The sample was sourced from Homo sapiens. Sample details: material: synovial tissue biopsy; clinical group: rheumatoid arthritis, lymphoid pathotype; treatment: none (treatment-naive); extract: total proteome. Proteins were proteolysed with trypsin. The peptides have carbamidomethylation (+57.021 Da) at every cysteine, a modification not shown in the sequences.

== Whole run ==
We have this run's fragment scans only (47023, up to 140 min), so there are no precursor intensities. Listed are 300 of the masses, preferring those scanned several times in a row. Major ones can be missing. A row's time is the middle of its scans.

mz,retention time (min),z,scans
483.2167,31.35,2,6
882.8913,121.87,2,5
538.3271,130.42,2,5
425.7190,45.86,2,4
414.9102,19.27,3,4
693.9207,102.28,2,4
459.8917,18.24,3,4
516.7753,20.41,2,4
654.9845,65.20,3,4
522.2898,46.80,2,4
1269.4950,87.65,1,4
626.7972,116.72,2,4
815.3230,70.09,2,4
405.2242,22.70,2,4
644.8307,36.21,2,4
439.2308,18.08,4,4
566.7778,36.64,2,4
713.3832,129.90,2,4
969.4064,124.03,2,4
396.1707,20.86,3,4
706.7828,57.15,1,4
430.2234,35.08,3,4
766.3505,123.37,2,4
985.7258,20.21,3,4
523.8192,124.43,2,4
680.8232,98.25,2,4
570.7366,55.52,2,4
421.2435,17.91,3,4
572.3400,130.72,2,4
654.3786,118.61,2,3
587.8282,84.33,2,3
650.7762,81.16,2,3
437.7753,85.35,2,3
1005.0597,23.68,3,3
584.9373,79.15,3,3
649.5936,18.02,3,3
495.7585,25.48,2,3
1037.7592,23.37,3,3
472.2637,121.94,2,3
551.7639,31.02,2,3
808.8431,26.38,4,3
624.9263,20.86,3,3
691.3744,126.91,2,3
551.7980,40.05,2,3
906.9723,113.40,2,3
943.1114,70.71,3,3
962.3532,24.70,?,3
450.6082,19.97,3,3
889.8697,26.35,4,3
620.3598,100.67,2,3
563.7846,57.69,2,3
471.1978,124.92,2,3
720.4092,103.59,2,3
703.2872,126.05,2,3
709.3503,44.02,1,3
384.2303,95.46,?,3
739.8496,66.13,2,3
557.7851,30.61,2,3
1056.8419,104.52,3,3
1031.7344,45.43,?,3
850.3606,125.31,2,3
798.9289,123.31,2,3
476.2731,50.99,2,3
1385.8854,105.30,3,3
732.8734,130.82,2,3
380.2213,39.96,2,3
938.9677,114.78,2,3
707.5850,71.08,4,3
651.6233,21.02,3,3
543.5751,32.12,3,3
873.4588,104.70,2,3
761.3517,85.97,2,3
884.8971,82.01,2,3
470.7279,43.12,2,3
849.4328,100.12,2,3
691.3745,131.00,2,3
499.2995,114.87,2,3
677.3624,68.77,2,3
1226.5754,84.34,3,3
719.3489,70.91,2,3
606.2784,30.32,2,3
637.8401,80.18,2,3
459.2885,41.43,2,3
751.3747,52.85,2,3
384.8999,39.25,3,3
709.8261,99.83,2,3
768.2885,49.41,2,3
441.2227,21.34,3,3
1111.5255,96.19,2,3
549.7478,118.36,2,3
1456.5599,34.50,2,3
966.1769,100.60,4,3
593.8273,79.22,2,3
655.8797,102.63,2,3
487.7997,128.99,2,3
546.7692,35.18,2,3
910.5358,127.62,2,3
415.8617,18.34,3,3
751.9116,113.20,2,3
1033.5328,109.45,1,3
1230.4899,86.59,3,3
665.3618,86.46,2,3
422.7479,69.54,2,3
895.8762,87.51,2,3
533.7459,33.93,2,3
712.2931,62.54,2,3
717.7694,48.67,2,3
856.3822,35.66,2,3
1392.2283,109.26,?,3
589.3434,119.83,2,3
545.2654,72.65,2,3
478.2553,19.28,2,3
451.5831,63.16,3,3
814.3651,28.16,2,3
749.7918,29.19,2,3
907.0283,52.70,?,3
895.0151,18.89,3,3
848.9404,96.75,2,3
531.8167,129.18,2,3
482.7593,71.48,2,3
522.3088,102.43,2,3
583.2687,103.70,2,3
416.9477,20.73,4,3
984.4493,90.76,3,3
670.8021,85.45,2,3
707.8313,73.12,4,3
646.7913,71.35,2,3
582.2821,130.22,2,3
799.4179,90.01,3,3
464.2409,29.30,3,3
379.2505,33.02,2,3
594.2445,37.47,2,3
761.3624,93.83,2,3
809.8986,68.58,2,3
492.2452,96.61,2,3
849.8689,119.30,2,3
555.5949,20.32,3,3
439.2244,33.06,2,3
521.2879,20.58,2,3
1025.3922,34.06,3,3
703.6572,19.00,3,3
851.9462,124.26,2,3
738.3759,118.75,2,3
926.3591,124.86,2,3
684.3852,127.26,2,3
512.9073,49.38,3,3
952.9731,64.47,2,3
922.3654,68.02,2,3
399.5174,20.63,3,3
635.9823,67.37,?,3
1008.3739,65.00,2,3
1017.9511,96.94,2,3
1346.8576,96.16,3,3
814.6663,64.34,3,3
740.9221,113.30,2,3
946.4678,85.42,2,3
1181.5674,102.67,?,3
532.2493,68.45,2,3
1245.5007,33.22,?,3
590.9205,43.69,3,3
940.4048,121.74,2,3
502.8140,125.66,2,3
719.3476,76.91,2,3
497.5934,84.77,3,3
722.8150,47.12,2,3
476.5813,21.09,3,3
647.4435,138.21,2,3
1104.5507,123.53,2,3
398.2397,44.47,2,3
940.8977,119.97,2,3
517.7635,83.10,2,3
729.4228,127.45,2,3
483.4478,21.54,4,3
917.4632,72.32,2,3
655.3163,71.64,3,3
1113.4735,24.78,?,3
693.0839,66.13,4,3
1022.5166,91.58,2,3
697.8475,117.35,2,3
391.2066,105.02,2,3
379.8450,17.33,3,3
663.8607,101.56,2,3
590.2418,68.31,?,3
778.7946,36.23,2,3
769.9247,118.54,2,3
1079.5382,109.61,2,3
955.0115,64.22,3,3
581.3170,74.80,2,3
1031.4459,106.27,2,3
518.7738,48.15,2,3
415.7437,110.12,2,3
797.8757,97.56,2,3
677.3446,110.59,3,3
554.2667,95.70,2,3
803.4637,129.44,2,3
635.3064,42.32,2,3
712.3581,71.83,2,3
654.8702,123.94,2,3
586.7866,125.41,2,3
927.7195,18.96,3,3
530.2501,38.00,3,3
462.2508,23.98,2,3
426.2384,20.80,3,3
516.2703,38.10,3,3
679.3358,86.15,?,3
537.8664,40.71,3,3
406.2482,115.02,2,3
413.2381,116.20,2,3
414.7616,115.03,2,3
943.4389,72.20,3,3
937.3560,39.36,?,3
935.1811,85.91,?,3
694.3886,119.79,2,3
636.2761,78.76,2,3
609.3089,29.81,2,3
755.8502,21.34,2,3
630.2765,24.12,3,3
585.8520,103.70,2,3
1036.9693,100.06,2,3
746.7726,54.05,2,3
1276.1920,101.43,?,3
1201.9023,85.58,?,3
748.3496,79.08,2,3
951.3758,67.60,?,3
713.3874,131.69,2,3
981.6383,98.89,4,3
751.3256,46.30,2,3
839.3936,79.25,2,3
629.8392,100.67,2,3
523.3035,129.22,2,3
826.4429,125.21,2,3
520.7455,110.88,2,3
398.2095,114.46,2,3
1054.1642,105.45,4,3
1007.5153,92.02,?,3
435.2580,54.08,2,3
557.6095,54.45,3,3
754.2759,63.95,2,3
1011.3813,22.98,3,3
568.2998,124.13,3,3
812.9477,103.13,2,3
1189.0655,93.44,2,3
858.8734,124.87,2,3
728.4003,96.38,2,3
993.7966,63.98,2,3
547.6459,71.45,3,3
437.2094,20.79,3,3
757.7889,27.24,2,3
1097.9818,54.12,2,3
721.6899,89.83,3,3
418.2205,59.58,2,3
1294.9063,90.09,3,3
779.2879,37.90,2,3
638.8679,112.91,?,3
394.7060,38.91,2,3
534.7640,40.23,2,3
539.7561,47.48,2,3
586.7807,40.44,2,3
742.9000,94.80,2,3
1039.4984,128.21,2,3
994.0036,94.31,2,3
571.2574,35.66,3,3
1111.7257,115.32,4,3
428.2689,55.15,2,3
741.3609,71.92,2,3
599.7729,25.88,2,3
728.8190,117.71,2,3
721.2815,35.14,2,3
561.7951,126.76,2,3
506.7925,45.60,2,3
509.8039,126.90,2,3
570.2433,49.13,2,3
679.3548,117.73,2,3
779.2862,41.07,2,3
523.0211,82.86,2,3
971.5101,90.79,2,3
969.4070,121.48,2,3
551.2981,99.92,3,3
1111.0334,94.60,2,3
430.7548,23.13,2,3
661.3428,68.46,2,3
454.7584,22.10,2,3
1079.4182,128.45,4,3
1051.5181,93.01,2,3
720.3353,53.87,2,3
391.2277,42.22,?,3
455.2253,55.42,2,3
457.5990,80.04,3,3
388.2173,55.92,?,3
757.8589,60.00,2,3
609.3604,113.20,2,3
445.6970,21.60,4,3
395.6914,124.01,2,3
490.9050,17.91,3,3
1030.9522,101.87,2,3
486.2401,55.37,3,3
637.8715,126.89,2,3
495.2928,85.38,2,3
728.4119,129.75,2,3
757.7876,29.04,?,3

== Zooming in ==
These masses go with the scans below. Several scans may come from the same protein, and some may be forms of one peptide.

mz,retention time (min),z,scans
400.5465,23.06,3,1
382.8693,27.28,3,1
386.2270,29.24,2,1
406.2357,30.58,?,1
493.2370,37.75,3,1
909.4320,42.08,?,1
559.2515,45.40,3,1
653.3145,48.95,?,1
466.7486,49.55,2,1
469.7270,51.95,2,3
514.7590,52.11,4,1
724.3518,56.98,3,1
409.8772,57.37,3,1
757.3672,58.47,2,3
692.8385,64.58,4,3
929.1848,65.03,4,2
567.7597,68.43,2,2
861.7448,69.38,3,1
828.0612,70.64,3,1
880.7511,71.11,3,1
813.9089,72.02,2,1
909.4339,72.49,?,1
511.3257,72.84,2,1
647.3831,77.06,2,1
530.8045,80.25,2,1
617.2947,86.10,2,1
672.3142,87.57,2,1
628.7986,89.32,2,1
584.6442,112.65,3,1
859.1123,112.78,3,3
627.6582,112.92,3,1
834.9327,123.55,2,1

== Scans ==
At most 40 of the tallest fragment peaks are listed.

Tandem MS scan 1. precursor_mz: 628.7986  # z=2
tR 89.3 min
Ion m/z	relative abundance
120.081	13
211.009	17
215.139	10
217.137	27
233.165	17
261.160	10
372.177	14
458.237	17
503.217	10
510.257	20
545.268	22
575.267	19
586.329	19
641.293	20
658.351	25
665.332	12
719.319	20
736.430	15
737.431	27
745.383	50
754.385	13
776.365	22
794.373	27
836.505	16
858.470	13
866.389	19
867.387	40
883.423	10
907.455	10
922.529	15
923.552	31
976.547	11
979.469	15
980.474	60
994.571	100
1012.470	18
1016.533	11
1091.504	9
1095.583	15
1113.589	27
Candidate: MLEEIMKYEA - almost certain
Matched peaks: a_2 = 217.137 | b_4 = 503.217 | y_4 = 510.257 | b_9-H2O^2 = 575.267 | y_5 = 641.293 | y_6 = 754.385 | y_7-NH3 = 866.389 | y_7 = 883.423 | y_8 = 1012.470

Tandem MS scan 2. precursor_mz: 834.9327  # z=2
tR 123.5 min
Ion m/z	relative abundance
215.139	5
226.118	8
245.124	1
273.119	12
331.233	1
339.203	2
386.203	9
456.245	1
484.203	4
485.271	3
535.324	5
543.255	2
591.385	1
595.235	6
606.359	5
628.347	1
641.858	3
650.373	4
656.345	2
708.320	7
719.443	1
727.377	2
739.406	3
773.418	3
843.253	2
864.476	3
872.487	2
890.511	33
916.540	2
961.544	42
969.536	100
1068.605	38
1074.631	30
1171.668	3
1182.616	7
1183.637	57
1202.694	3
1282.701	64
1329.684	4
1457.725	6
Candidate: (pyro)-QEEPQLAGNLAGFLAK - almost certain
Matched peaks: int(PQ) = 226.118 | y_3 = 331.233 | int(PQL) = 339.203 | int(EEPQ) = 484.203 | y_5 = 535.324 | b_5 = 595.235 | y_6 = 606.359 | y_13-NH3^2 = 641.858 | y_13^2 = 650.373 | b_6 = 708.320 | y_7 = 719.443 | y_9 = 890.511 | y_10 = 961.544 | y_11 = 1074.631 | y_12 = 1202.694 | y_13-NH3 = 1282.701

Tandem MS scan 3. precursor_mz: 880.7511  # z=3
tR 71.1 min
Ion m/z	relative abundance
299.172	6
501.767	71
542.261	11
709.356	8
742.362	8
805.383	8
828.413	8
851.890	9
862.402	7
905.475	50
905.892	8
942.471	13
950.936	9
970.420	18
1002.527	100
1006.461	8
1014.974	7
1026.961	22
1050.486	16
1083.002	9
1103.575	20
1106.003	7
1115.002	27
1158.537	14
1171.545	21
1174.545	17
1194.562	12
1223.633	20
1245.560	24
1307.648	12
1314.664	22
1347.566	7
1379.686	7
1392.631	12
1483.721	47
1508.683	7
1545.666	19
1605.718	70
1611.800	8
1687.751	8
Candidate: VAQLEAQCQEPCKDTVQIHDITG - highly likely
Matched peaks: b_3 = 299.172 | y_5 = 542.261 | y_13^2 = 742.362 | y_15-NH3^2 = 862.402 | y_16^2 = 950.936 | y_17-NH3^2 = 1006.461 | y_17^2 = 1014.974 | y_18^2 = 1050.486 | y_19-H2O^2 = 1106.003 | y_19^2 = 1115.002 | y_20^2 = 1171.545 | y_13 = 1483.721

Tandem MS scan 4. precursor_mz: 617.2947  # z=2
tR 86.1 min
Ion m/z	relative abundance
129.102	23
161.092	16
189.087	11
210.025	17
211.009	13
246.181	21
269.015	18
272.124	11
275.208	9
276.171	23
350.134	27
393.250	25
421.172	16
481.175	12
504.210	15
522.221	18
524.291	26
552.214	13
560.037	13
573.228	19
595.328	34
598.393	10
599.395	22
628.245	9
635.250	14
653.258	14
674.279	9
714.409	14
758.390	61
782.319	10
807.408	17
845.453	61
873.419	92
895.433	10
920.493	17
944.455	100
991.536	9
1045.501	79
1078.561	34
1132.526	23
Candidate: TSTADYAMFKV - almost certain
Matched peaks: a_2 = 161.092 | b_2 = 189.087 | y_2 = 246.181 | b_3-H2O = 272.124 | int(FK) = 276.171 | int(ADY) = 350.134 | y_3 = 393.250 | int(ADYA) = 421.172 | int(DYAM) = 481.175 | y_4 = 524.291 | y_5 = 595.328 | y_6 = 758.390 | y_7 = 873.419 | y_8 = 944.455 | y_9 = 1045.501 | y_10 = 1132.526

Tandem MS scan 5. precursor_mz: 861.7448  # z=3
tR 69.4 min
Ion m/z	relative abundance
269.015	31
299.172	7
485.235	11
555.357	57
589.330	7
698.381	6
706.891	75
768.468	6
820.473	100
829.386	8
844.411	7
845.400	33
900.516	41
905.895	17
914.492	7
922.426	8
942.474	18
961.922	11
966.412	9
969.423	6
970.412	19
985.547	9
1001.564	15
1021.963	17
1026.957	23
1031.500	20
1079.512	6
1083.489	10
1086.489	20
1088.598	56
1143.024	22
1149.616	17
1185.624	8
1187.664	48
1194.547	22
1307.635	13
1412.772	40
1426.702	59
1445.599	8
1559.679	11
Against scan 3, this peptide measures about 57.02 Da lighter. The peaks in common include that scan's b_3. Shifted by that mass, divided by the ion's charge: scan 3's y_5 to 485.235 (y_4 here), y_13 to 1426.702 (y_12 here), y_16^2 to 922.426 (y_15^2 here), y_18^2 to 1021.963 (y_17^2 here), y_19^2 to 1086.489 (y_18^2 here).
Candidate: VAQLEAQCQEPCKDTVQIHDIT - highly likely
Matched peaks: b_3 = 299.172 | y_4 = 485.235 | y_15^2 = 922.426 | y_17^2 = 1021.963 | y_18^2 = 1086.489 | y_19^2 = 1143.024 | y_12 = 1426.702

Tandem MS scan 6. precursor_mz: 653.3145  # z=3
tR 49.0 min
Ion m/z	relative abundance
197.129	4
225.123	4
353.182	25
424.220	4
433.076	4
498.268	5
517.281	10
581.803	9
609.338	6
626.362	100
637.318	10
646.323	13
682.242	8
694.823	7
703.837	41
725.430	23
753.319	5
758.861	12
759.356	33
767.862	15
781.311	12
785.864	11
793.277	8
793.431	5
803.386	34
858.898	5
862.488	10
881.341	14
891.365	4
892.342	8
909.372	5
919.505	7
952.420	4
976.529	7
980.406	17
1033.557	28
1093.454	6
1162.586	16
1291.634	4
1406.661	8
Candidate: (pyro)-QLQAQDEEGGGHVPERPK - almost certain
Matched peaks: a_2 = 197.129 | b_2 = 225.123 | b_3 = 353.182 | b_4 = 424.220 | y_10^2 = 517.281 | y_11^2 = 581.803 | y_5-NH3 = 609.338 | y_5 = 626.362 | y_12-H2O^2 = 637.318 | y_12^2 = 646.323 | y_13^2 = 703.837 | y_6 = 725.430 | y_14-H2O^2 = 758.861 | y_14-NH3^2 = 759.356 | y_14^2 = 767.862 | y_15^2 = 803.386 | y_16-NH3^2 = 858.898 | y_7 = 862.488 | y_8 = 919.505 | y_9 = 976.529 | y_10 = 1033.557 | y_11 = 1162.586 | y_12 = 1291.634 | y_13 = 1406.661

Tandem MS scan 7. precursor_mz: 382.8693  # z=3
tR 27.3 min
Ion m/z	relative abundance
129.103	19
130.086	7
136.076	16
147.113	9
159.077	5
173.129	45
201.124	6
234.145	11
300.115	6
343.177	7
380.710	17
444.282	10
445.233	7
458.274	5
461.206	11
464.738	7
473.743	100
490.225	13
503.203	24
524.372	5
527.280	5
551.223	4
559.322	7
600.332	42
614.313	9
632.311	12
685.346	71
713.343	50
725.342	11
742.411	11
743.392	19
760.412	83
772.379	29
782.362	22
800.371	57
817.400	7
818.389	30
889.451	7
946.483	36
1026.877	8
Candidate: TVGECRPLSK - almost certain
Matched peaks: y_1-H2O = 129.103 | y_1-NH3 = 130.086 | y_1 = 147.113 | a_2 = 173.129 | b_2 = 201.124 | y_2 = 234.145 | y_6^2 = 380.710 | y_4 = 444.282 | y_7^2 = 445.233 | y_8-H2O^2 = 464.738 | y_8^2 = 473.743 | int(GECR) = 503.203 | y_6-NH3 = 743.392 | y_6 = 760.412 | a_7 = 772.379 | b_7-H2O = 782.362 | b_7 = 800.371 | y_7 = 889.451 | y_8 = 946.483

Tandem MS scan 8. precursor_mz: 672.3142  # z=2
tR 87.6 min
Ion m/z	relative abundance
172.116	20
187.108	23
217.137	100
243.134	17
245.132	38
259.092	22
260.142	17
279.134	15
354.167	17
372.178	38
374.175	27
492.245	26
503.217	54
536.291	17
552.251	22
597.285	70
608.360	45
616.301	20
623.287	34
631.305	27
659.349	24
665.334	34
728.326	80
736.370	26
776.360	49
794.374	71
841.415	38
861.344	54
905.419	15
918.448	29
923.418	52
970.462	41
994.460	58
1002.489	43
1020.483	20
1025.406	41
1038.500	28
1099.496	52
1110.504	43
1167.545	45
Against scan 1, this peptide measures about 87.03 Da heavier. Shared peaks include scan 1's b_4. Shifted by that mass: that scan's y_4 to 597.285 (y_5 here), y_5 to 728.326 (y_6 here), y_6 to 841.415 (y_7 here), y_7 to 970.462 (y_8 here), y_8 to 1099.496 (y_9 here).
Candidate: MLEEIMKYEAS - almost certain
Matched peaks: a_2 = 217.137 | int(LE) = 243.134 | b_2 = 245.132 | int(EE) = 259.092 | int(MK) = 260.142 | int(LEE-H2O) = 354.167 | int(LEE) = 372.178 | b_3 = 374.175 | int(KYEA) = 492.245 | b_4 = 503.217 | int(IMKY) = 536.291 | int(MKYE) = 552.251 | y_5 = 597.285 | b_5 = 616.301 | y_6 = 728.326 | y_7 = 841.415 | y_8 = 970.462 | b_8-H2O = 1020.483 | b_8 = 1038.500 | y_9 = 1099.496 | b_9 = 1167.545

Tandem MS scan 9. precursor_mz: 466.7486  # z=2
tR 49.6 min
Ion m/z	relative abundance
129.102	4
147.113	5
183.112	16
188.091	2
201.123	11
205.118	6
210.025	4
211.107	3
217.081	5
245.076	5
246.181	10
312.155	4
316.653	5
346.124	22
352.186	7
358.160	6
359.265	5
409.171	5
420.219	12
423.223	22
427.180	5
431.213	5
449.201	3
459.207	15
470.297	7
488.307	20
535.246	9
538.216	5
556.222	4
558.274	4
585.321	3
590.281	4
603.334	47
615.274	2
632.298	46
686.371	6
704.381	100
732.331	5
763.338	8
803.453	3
Candidate: EVTDEIVK - almost certain
Matched peaks: y_1-H2O = 129.102 | y_1 = 147.113 | a_2 = 201.123 | b_2-H2O = 211.107 | int(TD) = 217.081 | int(DE) = 245.076 | y_2 = 246.181 | b_3-H2O = 312.155 | int(TDE) = 346.124 | int(DEI) = 358.160 | y_3 = 359.265 | b_4-H2O = 427.180 | int(TDEI) = 459.207 | y_4-H2O = 470.297 | y_4 = 488.307 | b_5-H2O = 556.222 | y_5-H2O = 585.321 | y_5 = 603.334 | y_6-H2O = 686.371 | y_6 = 704.381 | y_7 = 803.453

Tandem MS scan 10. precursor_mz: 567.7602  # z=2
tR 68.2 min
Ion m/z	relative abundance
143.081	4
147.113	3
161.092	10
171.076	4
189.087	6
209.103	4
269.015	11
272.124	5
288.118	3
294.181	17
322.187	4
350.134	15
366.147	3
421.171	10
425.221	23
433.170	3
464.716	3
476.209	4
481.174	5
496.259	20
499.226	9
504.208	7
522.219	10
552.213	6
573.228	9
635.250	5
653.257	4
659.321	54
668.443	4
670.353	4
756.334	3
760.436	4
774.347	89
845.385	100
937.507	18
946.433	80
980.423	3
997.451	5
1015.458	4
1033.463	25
Against scan 4, the neutral mass is about 99.07 Da lighter. The peaks in common include that scan's b_2. Moved by the same mass: that scan's y_2 to 147.113 (y_1 here), y_3 to 294.181 (y_2 here), y_4 to 425.221 (y_3 here), y_5 to 496.259 (y_4 here), y_6 to 659.321 (y_5 here).
Candidate: TSTADYAMFK - almost certain
Matched peaks: y_1 = 147.113 | a_2 = 161.092 | b_2-H2O = 171.076 | b_2 = 189.087 | b_3-H2O = 272.124 | int(TAD) = 288.118 | y_2 = 294.181 | int(ADY) = 350.134 | int(YAM) = 366.147 | int(ADYA) = 421.171 | y_3 = 425.221 | y_8-H2O^2 = 464.716 | int(DYAM) = 481.174 | y_4 = 496.259 | y_5 = 659.321 | y_6-H2O = 756.334 | y_6 = 774.347 | y_7 = 845.385 | y_8 = 946.433 | y_9-H2O = 1015.458 | y_9 = 1033.463

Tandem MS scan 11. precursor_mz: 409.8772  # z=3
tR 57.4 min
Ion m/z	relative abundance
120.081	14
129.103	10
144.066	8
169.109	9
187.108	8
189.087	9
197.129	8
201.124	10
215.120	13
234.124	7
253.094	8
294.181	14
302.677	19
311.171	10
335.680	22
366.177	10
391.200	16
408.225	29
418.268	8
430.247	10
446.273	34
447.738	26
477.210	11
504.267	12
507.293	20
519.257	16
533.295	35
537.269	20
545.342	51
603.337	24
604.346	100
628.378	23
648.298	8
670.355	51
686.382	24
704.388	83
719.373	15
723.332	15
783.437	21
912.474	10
Candidate: DTVQ(deam)IHDITGK - highly likely
Matched peaks: y_1-H2O = 129.103 | y_2-NH3 = 187.108 | a_2 = 189.087 | y_4-NH3^2 = 201.124 | y_6^2 = 335.680 | int(IHD) = 366.177 | y_4 = 418.268 | y_8-H2O^2 = 447.738 | y_5 = 533.295 | y_6 = 670.355 | y_7 = 783.437 | y_8 = 912.474

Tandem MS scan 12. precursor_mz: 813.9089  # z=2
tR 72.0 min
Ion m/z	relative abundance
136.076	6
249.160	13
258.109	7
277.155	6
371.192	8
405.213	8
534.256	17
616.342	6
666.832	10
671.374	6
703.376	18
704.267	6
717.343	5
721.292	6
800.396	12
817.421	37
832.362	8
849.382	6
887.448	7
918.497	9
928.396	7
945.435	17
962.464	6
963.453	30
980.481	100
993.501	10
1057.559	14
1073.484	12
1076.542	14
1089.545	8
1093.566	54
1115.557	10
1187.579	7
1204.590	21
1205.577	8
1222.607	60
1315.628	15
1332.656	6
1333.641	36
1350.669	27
Candidate: YLQEIYNSNNQKI - almost certain
Matched peaks: imm. Y = 136.076 | a_2 = 249.160 | int(QE) = 258.109 | b_2 = 277.155 | int(LQE) = 371.192 | b_3 = 405.213 | b_4 = 534.256 | y_5 = 616.342 | y_11-H2O^2 = 666.832 | y_6 = 703.376 | y_7-NH3 = 800.396 | y_7 = 817.421 | y_8-H2O = 962.464 | y_8-NH3 = 963.453 | y_8 = 980.481 | y_9-NH3 = 1076.542 | y_9 = 1093.566 | y_10-H2O = 1204.590 | y_10-NH3 = 1205.577 | y_10 = 1222.607 | y_11-H2O = 1332.656 | y_11-NH3 = 1333.641 | y_11 = 1350.669

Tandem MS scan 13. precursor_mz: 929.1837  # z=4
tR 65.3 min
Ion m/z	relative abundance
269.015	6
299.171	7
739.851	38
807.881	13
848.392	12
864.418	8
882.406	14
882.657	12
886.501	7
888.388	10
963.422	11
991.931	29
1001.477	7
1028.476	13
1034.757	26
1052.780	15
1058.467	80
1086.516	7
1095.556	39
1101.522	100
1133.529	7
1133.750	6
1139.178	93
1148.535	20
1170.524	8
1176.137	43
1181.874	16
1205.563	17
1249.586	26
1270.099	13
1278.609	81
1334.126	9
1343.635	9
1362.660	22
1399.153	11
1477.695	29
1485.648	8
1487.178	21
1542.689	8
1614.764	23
Candidate: VAQLEAQ(deam)CQEPCKDTVQIHDITGKDCQDIANK - less likely; or VAQLEAQCQEPCKDTVQIHDITGKDCQDIANK with an M+1 precursor - less likely; or VAQLEAQCQEPCKDTVQ(deam)IHDITGKDCQDIANK - less likely; or VAQLEAQCQ(deam)EPCKDTVQIHDITGKDCQDIANK - less likely
Matched peaks (top candidate): b_3 = 299.171 | y_14^2 = 807.881 | y_7 = 848.392 | y_15^2 = 864.418 | y_8 = 963.422 | y_27^3 = 1058.467 | y_29^3 = 1139.178 | y_10 = 1148.535 | y_30^3 = 1181.874 | y_31^3 = 1205.563 | y_11 = 1249.586 | y_22-NH3^2 = 1270.099 | y_22^2 = 1278.609 | y_23-H2O^2 = 1334.126 | y_12 = 1362.660 | y_13 = 1477.695 | y_25^2 = 1487.178 | y_26-H2O^2 = 1542.689 | y_14 = 1614.764

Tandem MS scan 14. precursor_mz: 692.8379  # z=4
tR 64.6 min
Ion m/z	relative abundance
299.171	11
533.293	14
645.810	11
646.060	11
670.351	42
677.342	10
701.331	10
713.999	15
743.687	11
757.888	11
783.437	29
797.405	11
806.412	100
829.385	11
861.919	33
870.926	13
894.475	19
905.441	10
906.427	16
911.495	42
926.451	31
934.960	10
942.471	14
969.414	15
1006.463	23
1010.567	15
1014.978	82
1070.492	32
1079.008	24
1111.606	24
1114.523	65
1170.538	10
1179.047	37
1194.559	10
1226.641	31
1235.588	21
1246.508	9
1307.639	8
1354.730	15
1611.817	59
Against scan 3, the neutral mass is about 128.09 Da heavier. Recurring here: scan 3's b_3. Shifted by that mass, divided by the ion's charge: scan 3's y_5 to 670.351 (y_6 here), y_13 to 1611.817 (y_14 here), y_13^2 to 806.412 (y_14^2 here), y_16^2 to 1014.978 (y_17^2 here), y_17^2 to 1079.008 (y_18^2 here).
Candidate: VAQLEAQCQEPCKDTVQIHDITGK - almost certain
Matched peaks: b_3 = 299.171 | y_5 = 533.293 | y_6 = 670.351 | int(PCKDTV) = 701.331 | y_13^2 = 757.888 | y_7 = 783.437 | y_14-H2O^2 = 797.405 | y_14^2 = 806.412 | y_15-H2O^2 = 861.919 | y_15^2 = 870.926 | y_8-NH3 = 894.475 | y_8 = 911.495 | y_16-NH3^2 = 926.451 | y_16^2 = 934.960 | y_17-NH3^2 = 1006.463 | y_9 = 1010.567 | y_17^2 = 1014.978 | y_18-NH3^2 = 1070.492 | y_18^2 = 1079.008 | y_10 = 1111.606 | y_19^2 = 1114.523 | y_20-NH3^2 = 1170.538 | y_20^2 = 1179.047 | y_11 = 1226.641 | y_21^2 = 1235.588 | y_12 = 1354.730 | y_14 = 1611.817

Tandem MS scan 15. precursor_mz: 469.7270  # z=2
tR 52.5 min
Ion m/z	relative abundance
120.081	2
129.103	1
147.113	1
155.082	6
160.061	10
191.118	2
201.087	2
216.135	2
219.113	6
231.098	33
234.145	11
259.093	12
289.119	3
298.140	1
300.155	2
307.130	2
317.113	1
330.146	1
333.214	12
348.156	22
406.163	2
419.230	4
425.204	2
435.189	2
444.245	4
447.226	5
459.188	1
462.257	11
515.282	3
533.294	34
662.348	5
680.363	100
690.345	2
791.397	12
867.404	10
Candidate: EEFADISK - almost certain
Matched peaks: imm. F = 120.081 | y_1-H2O = 129.103 | y_1 = 147.113 | int(FA-CO) = 191.118 | y_2-H2O = 216.135 | int(FA) = 219.113 | a_2 = 231.098 | y_2 = 234.145 | b_2 = 259.093 | int(ADI) = 300.155 | int(EFA-H2O) = 330.146 | int(EFA) = 348.156 | b_3 = 406.163 | y_4-H2O = 444.245 | int(FADI) = 447.226 | b_4-H2O = 459.188 | y_4 = 462.257 | y_5-H2O = 515.282 | y_5 = 533.294 | y_6-H2O = 662.348 | y_6 = 680.363 | y_7-H2O = 791.397

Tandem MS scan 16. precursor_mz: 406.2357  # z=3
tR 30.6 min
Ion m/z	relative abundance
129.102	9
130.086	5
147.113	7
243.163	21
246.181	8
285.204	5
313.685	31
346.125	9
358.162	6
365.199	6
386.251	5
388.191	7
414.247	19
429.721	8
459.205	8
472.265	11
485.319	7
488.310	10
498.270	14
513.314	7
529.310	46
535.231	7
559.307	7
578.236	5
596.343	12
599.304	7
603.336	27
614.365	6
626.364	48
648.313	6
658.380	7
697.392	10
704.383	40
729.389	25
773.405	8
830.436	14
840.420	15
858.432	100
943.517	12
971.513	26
Relative to scan 9, the neutral mass is about 284.20 Da heavier. Shared peaks include that scan's y_1, y_2, y_4, y_5 and y_6.
Candidate: RKEVTDEIVK - almost certain
Matched peaks: y_1-H2O = 129.102 | y_1-NH3 = 130.086 | y_1 = 147.113 | y_2 = 246.181 | b_2 = 285.204 | int(TDE) = 346.125 | int(DEI) = 358.162 | b_6^2 = 365.199 | a_3 = 386.251 | b_3 = 414.247 | b_7^2 = 429.721 | a_4 = 485.319 | y_4 = 488.310 | b_4 = 513.314 | y_5 = 603.336 | b_5 = 614.365 | y_6 = 704.383 | b_6 = 729.389 | a_7 = 830.436 | b_7-H2O = 840.420 | b_7 = 858.432 | a_8 = 943.517 | b_8 = 971.513

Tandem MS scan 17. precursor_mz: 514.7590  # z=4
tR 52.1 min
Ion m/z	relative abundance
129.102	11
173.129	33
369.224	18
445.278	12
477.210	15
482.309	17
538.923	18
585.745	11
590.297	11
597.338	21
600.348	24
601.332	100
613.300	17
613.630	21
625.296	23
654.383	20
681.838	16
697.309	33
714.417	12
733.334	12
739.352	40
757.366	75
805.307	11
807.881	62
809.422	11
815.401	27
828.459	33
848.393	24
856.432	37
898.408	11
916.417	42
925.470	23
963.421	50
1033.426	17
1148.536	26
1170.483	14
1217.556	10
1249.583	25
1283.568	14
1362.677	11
Candidate: TVQIHDITGKDCQDIANK - highly likely
Matched peaks: y_1-H2O = 129.102 | a_2 = 173.129 | y_4 = 445.278 | y_14^3 = 538.923 | y_11^2 = 625.296 | y_12^2 = 681.838 | y_13^2 = 739.352 | y_14^2 = 807.881 | y_7 = 848.393 | y_8 = 963.421 | y_10 = 1148.536 | y_11 = 1249.583 | y_12 = 1362.677

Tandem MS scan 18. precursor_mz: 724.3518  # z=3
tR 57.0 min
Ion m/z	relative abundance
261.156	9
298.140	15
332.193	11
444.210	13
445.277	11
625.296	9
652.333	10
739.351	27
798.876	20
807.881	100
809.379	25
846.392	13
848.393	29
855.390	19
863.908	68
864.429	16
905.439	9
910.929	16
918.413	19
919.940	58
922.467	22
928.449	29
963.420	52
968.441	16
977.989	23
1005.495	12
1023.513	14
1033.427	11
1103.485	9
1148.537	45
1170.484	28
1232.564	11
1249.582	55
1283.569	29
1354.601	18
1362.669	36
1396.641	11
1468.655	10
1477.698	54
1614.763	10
Compared with scan 17, this peptide measures about 115.03 Da heavier. The peaks in common include scan 17's y_7, y_8, y_10, y_11, y_11^2, y_12, y_13^2 and y_14^2.
Candidate: DTVQIHDITGKDCQDIANK - almost certain
Matched peaks: y_2 = 261.156 | b_3-H2O = 298.140 | y_3 = 332.193 | b_4 = 444.210 | y_4 = 445.277 | y_11^2 = 625.296 | y_13^2 = 739.351 | y_14-H2O^2 = 798.876 | y_14^2 = 807.881 | b_7 = 809.379 | y_7 = 848.393 | y_15^2 = 864.429 | b_8-NH3 = 905.439 | y_16-NH3^2 = 919.940 | b_8 = 922.467 | y_16^2 = 928.449 | y_8 = 963.420 | y_17^2 = 977.989 | b_9-H2O = 1005.495 | b_9 = 1023.513 | y_10 = 1148.537 | y_11-NH3 = 1232.564 | y_11 = 1249.582 | y_12 = 1362.669 | y_13 = 1477.698 | y_14 = 1614.763

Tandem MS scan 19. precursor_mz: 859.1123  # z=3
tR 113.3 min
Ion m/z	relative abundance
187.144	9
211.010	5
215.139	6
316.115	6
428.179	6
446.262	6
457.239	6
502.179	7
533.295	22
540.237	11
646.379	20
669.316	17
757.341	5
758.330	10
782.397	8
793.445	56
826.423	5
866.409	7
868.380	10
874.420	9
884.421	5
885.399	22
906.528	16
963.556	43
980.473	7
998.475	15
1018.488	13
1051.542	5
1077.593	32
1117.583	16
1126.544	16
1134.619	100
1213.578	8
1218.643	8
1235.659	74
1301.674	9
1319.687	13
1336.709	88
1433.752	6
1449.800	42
Candidate: TLNQPDSQ(deam)LQLTTGNGLFLSEGLK - more likely than not; or TLNQ(deam)PDSQLQLTTGNGLFLSEGLK - less likely
The peaks do not settle the modification site.
Matched peaks (top candidate): a_2 = 187.144 | b_2 = 215.139 | int(QPDS) = 428.179 | y_4 = 446.262 | b_4 = 457.239 | y_5 = 533.295 | y_6 = 646.379 | b_6 = 669.316 | y_7 = 793.445 | b_8-NH3 = 868.380 | b_8 = 885.399 | y_8 = 906.528 | y_9 = 963.556 | b_9-H2O = 980.473 | b_9 = 998.475 | y_20-NH3^2 = 1051.542 | y_10 = 1077.593 | y_11-NH3 = 1117.583 | b_10 = 1126.544 | y_11 = 1134.619 | y_12-NH3 = 1218.643 | y_12 = 1235.659 | y_13-NH3 = 1319.687 | y_13 = 1336.709 | y_14 = 1449.800

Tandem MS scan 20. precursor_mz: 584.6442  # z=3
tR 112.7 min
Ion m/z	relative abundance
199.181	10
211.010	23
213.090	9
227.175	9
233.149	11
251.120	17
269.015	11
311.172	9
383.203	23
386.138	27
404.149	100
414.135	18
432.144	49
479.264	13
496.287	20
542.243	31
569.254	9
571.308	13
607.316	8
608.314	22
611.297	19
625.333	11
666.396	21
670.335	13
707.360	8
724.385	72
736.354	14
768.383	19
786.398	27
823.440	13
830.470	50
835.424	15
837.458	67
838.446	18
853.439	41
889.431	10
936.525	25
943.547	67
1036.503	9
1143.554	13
Candidate: VDKDLQSLEDILHQV - almost certain
Matched peaks: y_3 = 383.203 | y_4-NH3 = 479.264 | y_4 = 496.287 | b_5 = 571.308 | b_7-H2O = 768.383 | b_7 = 786.398 | y_7-H2O = 835.424 | y_7 = 853.439 | b_10 = 1143.554

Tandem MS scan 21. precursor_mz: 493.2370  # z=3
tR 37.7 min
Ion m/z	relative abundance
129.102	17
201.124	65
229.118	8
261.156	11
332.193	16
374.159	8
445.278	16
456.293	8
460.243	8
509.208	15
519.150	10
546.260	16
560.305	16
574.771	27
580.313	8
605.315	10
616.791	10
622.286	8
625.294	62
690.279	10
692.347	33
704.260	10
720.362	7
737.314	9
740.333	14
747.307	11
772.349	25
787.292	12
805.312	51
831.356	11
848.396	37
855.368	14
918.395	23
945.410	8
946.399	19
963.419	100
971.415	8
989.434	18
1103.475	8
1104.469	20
Against scan 17, the neutral mass is about 578.32 Da lighter. Shared peaks include that scan's y_4, y_7, y_8 and y_11^2.
Candidate: DITGKDCQDIANK - almost certain
Matched peaks: y_1-H2O = 129.102 | a_2 = 201.124 | b_2 = 229.118 | y_2 = 261.156 | y_3 = 332.193 | y_4 = 445.278 | int(DCQD) = 519.150 | y_9^2 = 546.260 | y_5 = 560.305 | y_10^2 = 574.771 | y_11^2 = 625.294 | y_7 = 848.396 | b_8 = 918.395 | y_8-H2O = 945.410 | y_8-NH3 = 946.399 | y_8 = 963.419

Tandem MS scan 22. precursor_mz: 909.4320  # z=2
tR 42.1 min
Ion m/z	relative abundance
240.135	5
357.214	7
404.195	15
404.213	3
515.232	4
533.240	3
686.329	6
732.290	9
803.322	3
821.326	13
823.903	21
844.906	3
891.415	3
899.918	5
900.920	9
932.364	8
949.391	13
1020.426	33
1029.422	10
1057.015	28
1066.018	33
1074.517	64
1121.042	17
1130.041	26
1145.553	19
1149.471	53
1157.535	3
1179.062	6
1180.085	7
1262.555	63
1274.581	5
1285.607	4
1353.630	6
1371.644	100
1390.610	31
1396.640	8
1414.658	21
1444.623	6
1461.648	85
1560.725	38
Candidate: EKVAQLEAQCQEPCK - almost certain
Matched peaks: b_2-H2O = 240.135 | b_3 = 357.214 | y_3 = 404.195 | y_4-H2O = 515.232 | y_4 = 533.240 | y_6-H2O = 803.322 | y_6 = 821.326 | y_14^2 = 844.906 | p-NH3^2 = 900.920 | y_7-NH3 = 932.364 | y_7 = 949.391 | y_8 = 1020.426 | y_9 = 1149.471 | y_10 = 1262.555 | b_11 = 1285.607 | y_11 = 1390.610 | b_12-H2O = 1396.640 | b_12 = 1414.658 | y_12-NH3 = 1444.623 | y_12 = 1461.648 | y_13 = 1560.725

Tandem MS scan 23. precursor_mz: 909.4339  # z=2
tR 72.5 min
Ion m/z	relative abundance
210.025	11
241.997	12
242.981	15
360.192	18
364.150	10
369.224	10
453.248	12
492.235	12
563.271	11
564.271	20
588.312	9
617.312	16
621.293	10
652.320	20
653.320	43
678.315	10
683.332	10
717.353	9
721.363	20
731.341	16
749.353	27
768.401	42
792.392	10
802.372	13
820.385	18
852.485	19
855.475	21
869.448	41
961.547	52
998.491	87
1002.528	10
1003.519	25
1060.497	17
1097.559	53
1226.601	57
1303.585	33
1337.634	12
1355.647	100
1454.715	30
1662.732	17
Candidate: SFEVEEVETPNSTPPR - almost certain
Matched peaks: b_3 = 364.150 | y_3 = 369.224 | y_4-NH3 = 453.248 | y_7 = 768.401 | y_8 = 869.448 | y_9 = 998.491 | y_10 = 1097.559 | y_11 = 1226.601 | y_12-H2O = 1337.634 | y_12 = 1355.647 | y_13 = 1454.715

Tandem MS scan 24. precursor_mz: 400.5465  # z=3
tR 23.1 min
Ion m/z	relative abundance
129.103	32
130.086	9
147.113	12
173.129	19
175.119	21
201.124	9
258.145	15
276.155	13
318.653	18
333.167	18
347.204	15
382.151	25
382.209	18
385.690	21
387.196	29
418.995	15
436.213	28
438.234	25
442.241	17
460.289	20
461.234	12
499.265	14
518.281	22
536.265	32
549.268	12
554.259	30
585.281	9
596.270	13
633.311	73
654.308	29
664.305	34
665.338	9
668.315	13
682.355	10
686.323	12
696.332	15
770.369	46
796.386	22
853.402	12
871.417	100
Candidate: KSITHDIEEK - almost certain
Matched peaks: y_1-H2O = 129.103 | y_1-NH3 = 130.086 | y_1 = 147.113 | int(SI-CO) = 173.129 | int(SI) = 201.124 | y_2-H2O = 258.145 | y_2 = 276.155 | b_6-NH3^2 = 333.167 | y_6^2 = 385.690 | y_7^2 = 436.213 | y_4 = 518.281 | y_9^2 = 536.265 | y_5 = 633.311 | b_6 = 682.355 | y_6 = 770.369 | y_7-H2O = 853.402 | y_7 = 871.417

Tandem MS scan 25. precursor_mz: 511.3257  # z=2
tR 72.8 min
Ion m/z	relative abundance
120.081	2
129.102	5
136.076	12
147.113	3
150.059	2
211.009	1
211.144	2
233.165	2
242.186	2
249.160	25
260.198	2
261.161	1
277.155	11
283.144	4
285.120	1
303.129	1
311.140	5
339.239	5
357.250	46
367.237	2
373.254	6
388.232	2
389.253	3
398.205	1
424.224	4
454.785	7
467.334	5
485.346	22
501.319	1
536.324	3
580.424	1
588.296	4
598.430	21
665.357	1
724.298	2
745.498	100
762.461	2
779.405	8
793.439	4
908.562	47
Candidate: LYFIKPLK - almost certain
Matched peaks: imm. F = 120.081 | y_1-H2O = 129.102 | imm. Y = 136.076 | y_1 = 147.113 | int(PL) = 211.144 | int(FI-CO) = 233.165 | y_2-H2O = 242.186 | a_2 = 249.160 | y_2 = 260.198 | int(FI) = 261.161 | b_2 = 277.155 | int(YF-CO) = 283.144 | int(YF) = 311.140 | y_3-H2O = 339.239 | y_3 = 357.250 | y_6^2 = 373.254 | int(FIK) = 389.253 | b_3 = 424.224 | y_7^2 = 454.785 | y_4-H2O = 467.334 | y_4 = 485.346 | y_5 = 598.430 | y_6 = 745.498 | b_6 = 762.461 | y_7 = 908.562

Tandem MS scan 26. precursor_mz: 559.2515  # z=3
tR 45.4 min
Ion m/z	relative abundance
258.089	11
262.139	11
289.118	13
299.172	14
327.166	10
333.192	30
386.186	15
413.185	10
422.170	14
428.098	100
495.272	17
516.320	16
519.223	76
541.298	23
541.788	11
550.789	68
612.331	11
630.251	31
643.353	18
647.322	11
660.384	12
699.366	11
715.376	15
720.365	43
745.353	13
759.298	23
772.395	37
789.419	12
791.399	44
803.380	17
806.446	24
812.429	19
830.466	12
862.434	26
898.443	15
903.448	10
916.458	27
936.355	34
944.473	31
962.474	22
Compared with scan 14, the neutral mass is about 1092.59 Da lighter. The peaks in common include that scan's b_3. Moved by the same mass: scan 14's y_12 to 262.139 (y_2 here), y_14 to 519.223 (y_4 here).
Candidate: VAQLEAQCQEPCKD - almost certain
Matched peaks: y_2 = 262.139 | b_3 = 299.172 | int(PCK) = 386.186 | y_3 = 422.170 | y_4 = 519.223 | b_5 = 541.298 | b_6 = 612.331 | y_5-H2O = 630.251 | y_6-NH3 = 759.298 | y_7 = 936.355

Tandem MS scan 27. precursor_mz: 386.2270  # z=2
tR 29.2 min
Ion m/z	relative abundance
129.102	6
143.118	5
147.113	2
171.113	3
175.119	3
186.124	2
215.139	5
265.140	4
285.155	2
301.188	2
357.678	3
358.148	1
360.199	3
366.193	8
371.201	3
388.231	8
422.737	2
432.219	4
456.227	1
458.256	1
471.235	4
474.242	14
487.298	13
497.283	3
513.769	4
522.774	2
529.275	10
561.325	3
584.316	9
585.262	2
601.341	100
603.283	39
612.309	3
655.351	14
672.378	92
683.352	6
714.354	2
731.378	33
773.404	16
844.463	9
Candidate: VANVNVR - almost certain
Matched peaks: a_2 = 143.118 | b_2 = 171.113 | y_1 = 175.119 | b_3 = 285.155 | y_3-NH3 = 371.201 | y_3 = 388.231 | y_4 = 487.298 | y_5-NH3 = 584.316 | y_5 = 601.341 | y_6-NH3 = 655.351 | y_6 = 672.378

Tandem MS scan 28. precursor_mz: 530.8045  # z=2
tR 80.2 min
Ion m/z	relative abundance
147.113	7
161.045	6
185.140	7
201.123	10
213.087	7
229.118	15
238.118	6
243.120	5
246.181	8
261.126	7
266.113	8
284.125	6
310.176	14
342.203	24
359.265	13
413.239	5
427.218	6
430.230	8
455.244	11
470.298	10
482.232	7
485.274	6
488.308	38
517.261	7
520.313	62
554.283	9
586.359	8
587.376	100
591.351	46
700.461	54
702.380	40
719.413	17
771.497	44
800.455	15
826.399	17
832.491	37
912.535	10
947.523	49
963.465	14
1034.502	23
Candidate: LDLQAPLYK - almost certain
Matched peaks: y_1 = 147.113 | a_2 = 201.123 | b_2 = 229.118 | y_2 = 310.176 | b_3 = 342.203 | y_4 = 520.313 | y_5 = 591.351 | y_6-NH3 = 702.380 | y_6 = 719.413 | y_7 = 832.491 | y_8 = 947.523

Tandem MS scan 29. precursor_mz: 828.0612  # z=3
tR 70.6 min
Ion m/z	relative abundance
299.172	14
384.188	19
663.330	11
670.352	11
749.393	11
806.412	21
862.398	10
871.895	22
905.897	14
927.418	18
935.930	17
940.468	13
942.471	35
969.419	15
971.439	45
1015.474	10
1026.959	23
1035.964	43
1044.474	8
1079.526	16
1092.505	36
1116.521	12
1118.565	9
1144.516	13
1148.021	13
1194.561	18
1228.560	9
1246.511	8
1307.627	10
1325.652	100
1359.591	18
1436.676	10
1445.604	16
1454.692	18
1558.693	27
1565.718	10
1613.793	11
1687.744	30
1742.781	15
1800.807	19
Compared with scan 5, this peptide measures about 101.05 Da lighter. The peaks in common include scan 5's b_3. Moved by the same mass, divided by the ion's charge: scan 5's y_4 to 384.188 (y_3 here), y_12 to 1325.652 (y_11 here), y_15^2 to 871.895 (y_14^2 here), y_17^2 to 971.439 (y_16^2 here), y_18^2 to 1035.964 (y_17^2 here).
Candidate: VAQLEAQCQEPCKDTVQIHDI - highly likely
Matched peaks: b_3 = 299.172 | y_3 = 384.188 | y_11^2 = 663.330 | y_14^2 = 871.895 | y_15-NH3^2 = 927.418 | y_15^2 = 935.930 | y_8 = 940.468 | y_16^2 = 971.439 | y_17-H2O^2 = 1026.959 | y_17^2 = 1035.964 | y_18^2 = 1092.505 | y_19-NH3^2 = 1148.021 | y_11 = 1325.652 | y_12-H2O = 1436.676 | y_12 = 1454.692 | y_13-NH3 = 1565.718 | y_14 = 1742.781

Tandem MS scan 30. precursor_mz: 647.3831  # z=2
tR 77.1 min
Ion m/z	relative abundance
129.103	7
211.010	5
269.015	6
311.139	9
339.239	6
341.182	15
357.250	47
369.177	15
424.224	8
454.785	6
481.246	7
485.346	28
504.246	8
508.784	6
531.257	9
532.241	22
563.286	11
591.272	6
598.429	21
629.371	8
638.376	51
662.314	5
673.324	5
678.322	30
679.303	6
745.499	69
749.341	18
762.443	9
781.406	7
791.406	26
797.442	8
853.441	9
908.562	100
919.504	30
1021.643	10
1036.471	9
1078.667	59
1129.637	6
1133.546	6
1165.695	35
Compared with scan 25, this peptide measures about 272.11 Da heavier. Recurring here: scan 25's y_3, y_4, y_5, y_6, y_7 and y_7^2.
Candidate: QSGLYFIKPLK - almost certain
Matched peaks: y_1-H2O = 129.103 | int(YF) = 311.139 | y_3-H2O = 339.239 | y_3 = 357.250 | b_4-NH3 = 369.177 | int(LYF) = 424.224 | y_7^2 = 454.785 | int(GLYF) = 481.246 | y_4 = 485.346 | b_9-H2O^2 = 508.784 | b_5-H2O = 531.257 | b_5-NH3 = 532.241 | y_5 = 598.429 | p-H2O^2 = 638.376 | b_6-H2O = 678.322 | b_6-NH3 = 679.303 | y_6 = 745.499 | b_7-H2O = 791.406 | y_7 = 908.562 | b_8-H2O = 919.504 | y_8 = 1021.643 | y_9 = 1078.667 | b_10-H2O = 1129.637 | y_10 = 1165.695

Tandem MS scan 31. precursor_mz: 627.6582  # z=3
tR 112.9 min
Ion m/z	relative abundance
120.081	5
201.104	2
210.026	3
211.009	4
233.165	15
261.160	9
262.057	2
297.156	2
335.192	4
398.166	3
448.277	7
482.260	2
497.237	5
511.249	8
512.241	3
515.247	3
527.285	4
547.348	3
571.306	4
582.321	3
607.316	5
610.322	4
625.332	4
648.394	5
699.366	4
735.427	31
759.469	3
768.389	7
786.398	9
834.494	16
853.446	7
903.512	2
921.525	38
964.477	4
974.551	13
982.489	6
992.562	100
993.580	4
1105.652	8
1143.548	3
Compared with scan 20, the neutral mass is about 129.04 Da heavier. Recurring here: scan 20's b_5, b_7 and b_10. Moved by the same mass: that scan's y_3 to 512.241 (y_4 here), y_4 to 625.332 (y_5 here), y_7 to 982.489 (y_8 here).
Candidate: VDKDLQSLEDILHQVE - almost certain
Matched peaks: y_4 = 512.241 | b_5 = 571.306 | y_5-H2O = 607.316 | y_5 = 625.332 | b_6 = 699.366 | b_7-H2O = 768.389 | b_7 = 786.398 | y_7 = 853.446 | y_8-H2O = 964.477 | y_8 = 982.489 | b_10 = 1143.548

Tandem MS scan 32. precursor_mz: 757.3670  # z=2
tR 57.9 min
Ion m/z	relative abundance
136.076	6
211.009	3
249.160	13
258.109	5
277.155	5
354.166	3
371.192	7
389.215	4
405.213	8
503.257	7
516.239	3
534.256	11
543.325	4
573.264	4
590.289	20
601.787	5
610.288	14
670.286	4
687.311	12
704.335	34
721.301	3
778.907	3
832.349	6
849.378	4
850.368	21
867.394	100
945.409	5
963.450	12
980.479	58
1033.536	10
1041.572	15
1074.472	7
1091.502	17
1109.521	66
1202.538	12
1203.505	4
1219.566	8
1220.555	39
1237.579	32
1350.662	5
Against scan 12, this peptide measures about 113.08 Da lighter. Recurring here: that scan's b_2, b_3 and b_4. Moved by the same mass: that scan's y_5 to 503.257 (y_4 here), y_6 to 590.289 (y_5 here), y_7 to 704.335 (y_6 here), y_8 to 867.394 (y_7 here), y_9 to 980.479 (y_8 here).
Candidate: YLQEIYNSNNQK - almost certain
Matched peaks: imm. Y = 136.076 | a_2 = 249.160 | int(QE) = 258.109 | b_2 = 277.155 | int(LQE) = 371.192 | y_3 = 389.215 | b_3 = 405.213 | y_4 = 503.257 | b_4 = 534.256 | y_5-NH3 = 573.264 | y_5 = 590.289 | y_10-H2O^2 = 610.288 | y_6-NH3 = 687.311 | y_6 = 704.335 | y_7-H2O = 849.378 | y_7-NH3 = 850.368 | y_7 = 867.394 | y_8-NH3 = 963.450 | y_8 = 980.479 | y_9-H2O = 1091.502 | y_9 = 1109.521 | y_10-H2O = 1219.566 | y_10-NH3 = 1220.555 | y_10 = 1237.579 | y_11 = 1350.662

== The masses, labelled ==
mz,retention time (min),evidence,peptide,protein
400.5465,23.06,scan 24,KSITHDIEEK,SEPTIN9
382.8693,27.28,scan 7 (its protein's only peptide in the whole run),TVGECRPLSK,RPS11 (rests on one peptide)
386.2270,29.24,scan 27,VANVNVR,ELANE
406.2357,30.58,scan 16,RKEVTDEIVK,WARS1
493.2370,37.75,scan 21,DITGKDCQDIANK,FGG
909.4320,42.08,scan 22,EKVAQLEAQCQEPCK,FGG
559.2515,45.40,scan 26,VAQLEAQCQEPCKD,FGG
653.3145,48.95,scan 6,(pyro)-QLQAQDEEGGGHVPERPK,LSP1
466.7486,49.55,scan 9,EVTDEIVK,WARS1
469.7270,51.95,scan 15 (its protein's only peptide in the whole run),EEFADISK,CHD5 (or a close relative) (rests on one peptide)
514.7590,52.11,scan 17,TVQIHDITGKDCQDIANK,FGG
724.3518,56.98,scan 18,DTVQIHDITGKDCQDIANK,FGG
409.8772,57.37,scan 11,DTVQ(deam)IHDITGK,FGG
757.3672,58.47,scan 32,YLQEIYNSNNQK,FGG
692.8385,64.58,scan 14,VAQLEAQCQEPCKDTVQIHDITGK,FGG
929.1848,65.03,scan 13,VAQLEAQ(deam)CQEPCKDTVQIHDITGKDCQDIANK (only a guess),"FGG, if the peptide is right"
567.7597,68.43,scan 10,TSTADYAMFK,FGG
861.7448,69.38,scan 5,VAQLEAQCQEPCKDTVQIHDIT,FGG
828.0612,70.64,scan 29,VAQLEAQCQEPCKDTVQIHDI,FGG
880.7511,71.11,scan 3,VAQLEAQCQEPCKDTVQIHDITG,FGG
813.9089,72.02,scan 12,YLQEIYNSNNQKI,FGG
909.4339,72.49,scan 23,SFEVEEVETPNSTPPR,SEPTIN9
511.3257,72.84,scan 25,LYFIKPLK,FGG
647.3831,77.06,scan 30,QSGLYFIKPLK,FGG
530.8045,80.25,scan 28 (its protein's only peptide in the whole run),LDLQAPLYK,PF4 (rests on one peptide)
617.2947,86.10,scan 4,TSTADYAMFKV,FGG
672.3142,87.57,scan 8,MLEEIMKYEAS,FGG
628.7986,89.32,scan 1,MLEEIMKYEA,FGG
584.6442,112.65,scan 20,VDKDLQSLEDILHQV,FGG
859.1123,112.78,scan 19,TLNQPDSQ(deam)LQLTTGNGLFLSEGLK (uncertain),"SERPINA1, if the peptide is right"
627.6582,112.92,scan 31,VDKDLQSLEDILHQVE,FGG
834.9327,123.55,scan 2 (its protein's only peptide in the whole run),(pyro)-QEEPQLAGNLAGFLAK,RAB44 (rests on one peptide)

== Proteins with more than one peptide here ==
- Scans 1, 3, 4, 5, 8, 10, 11, 12, 14, 17, 18, 20, 21, 22, 25, 26, 29, 30, 31 and 32: 20 peptides of Fibrinogen gamma chain (FGG, P02679). These scans cover residues 62-77, 115-125, 135-147, 152-185, 189-199 and 283-293 of its 453 residues. Scan 13 may belong here too.
- Scans 9 and 16: 2 peptides of Tryptophan--tRNA ligase, cytoplasmic (WARS1, P23381). These scans cover residues 449-458 of its 471 residues.
- Scans 23 and 24: 2 peptides of Septin-9 (SEPTIN9, Q9UHD8). These scans cover residues 30-45 and 343-352 of its 586 residues.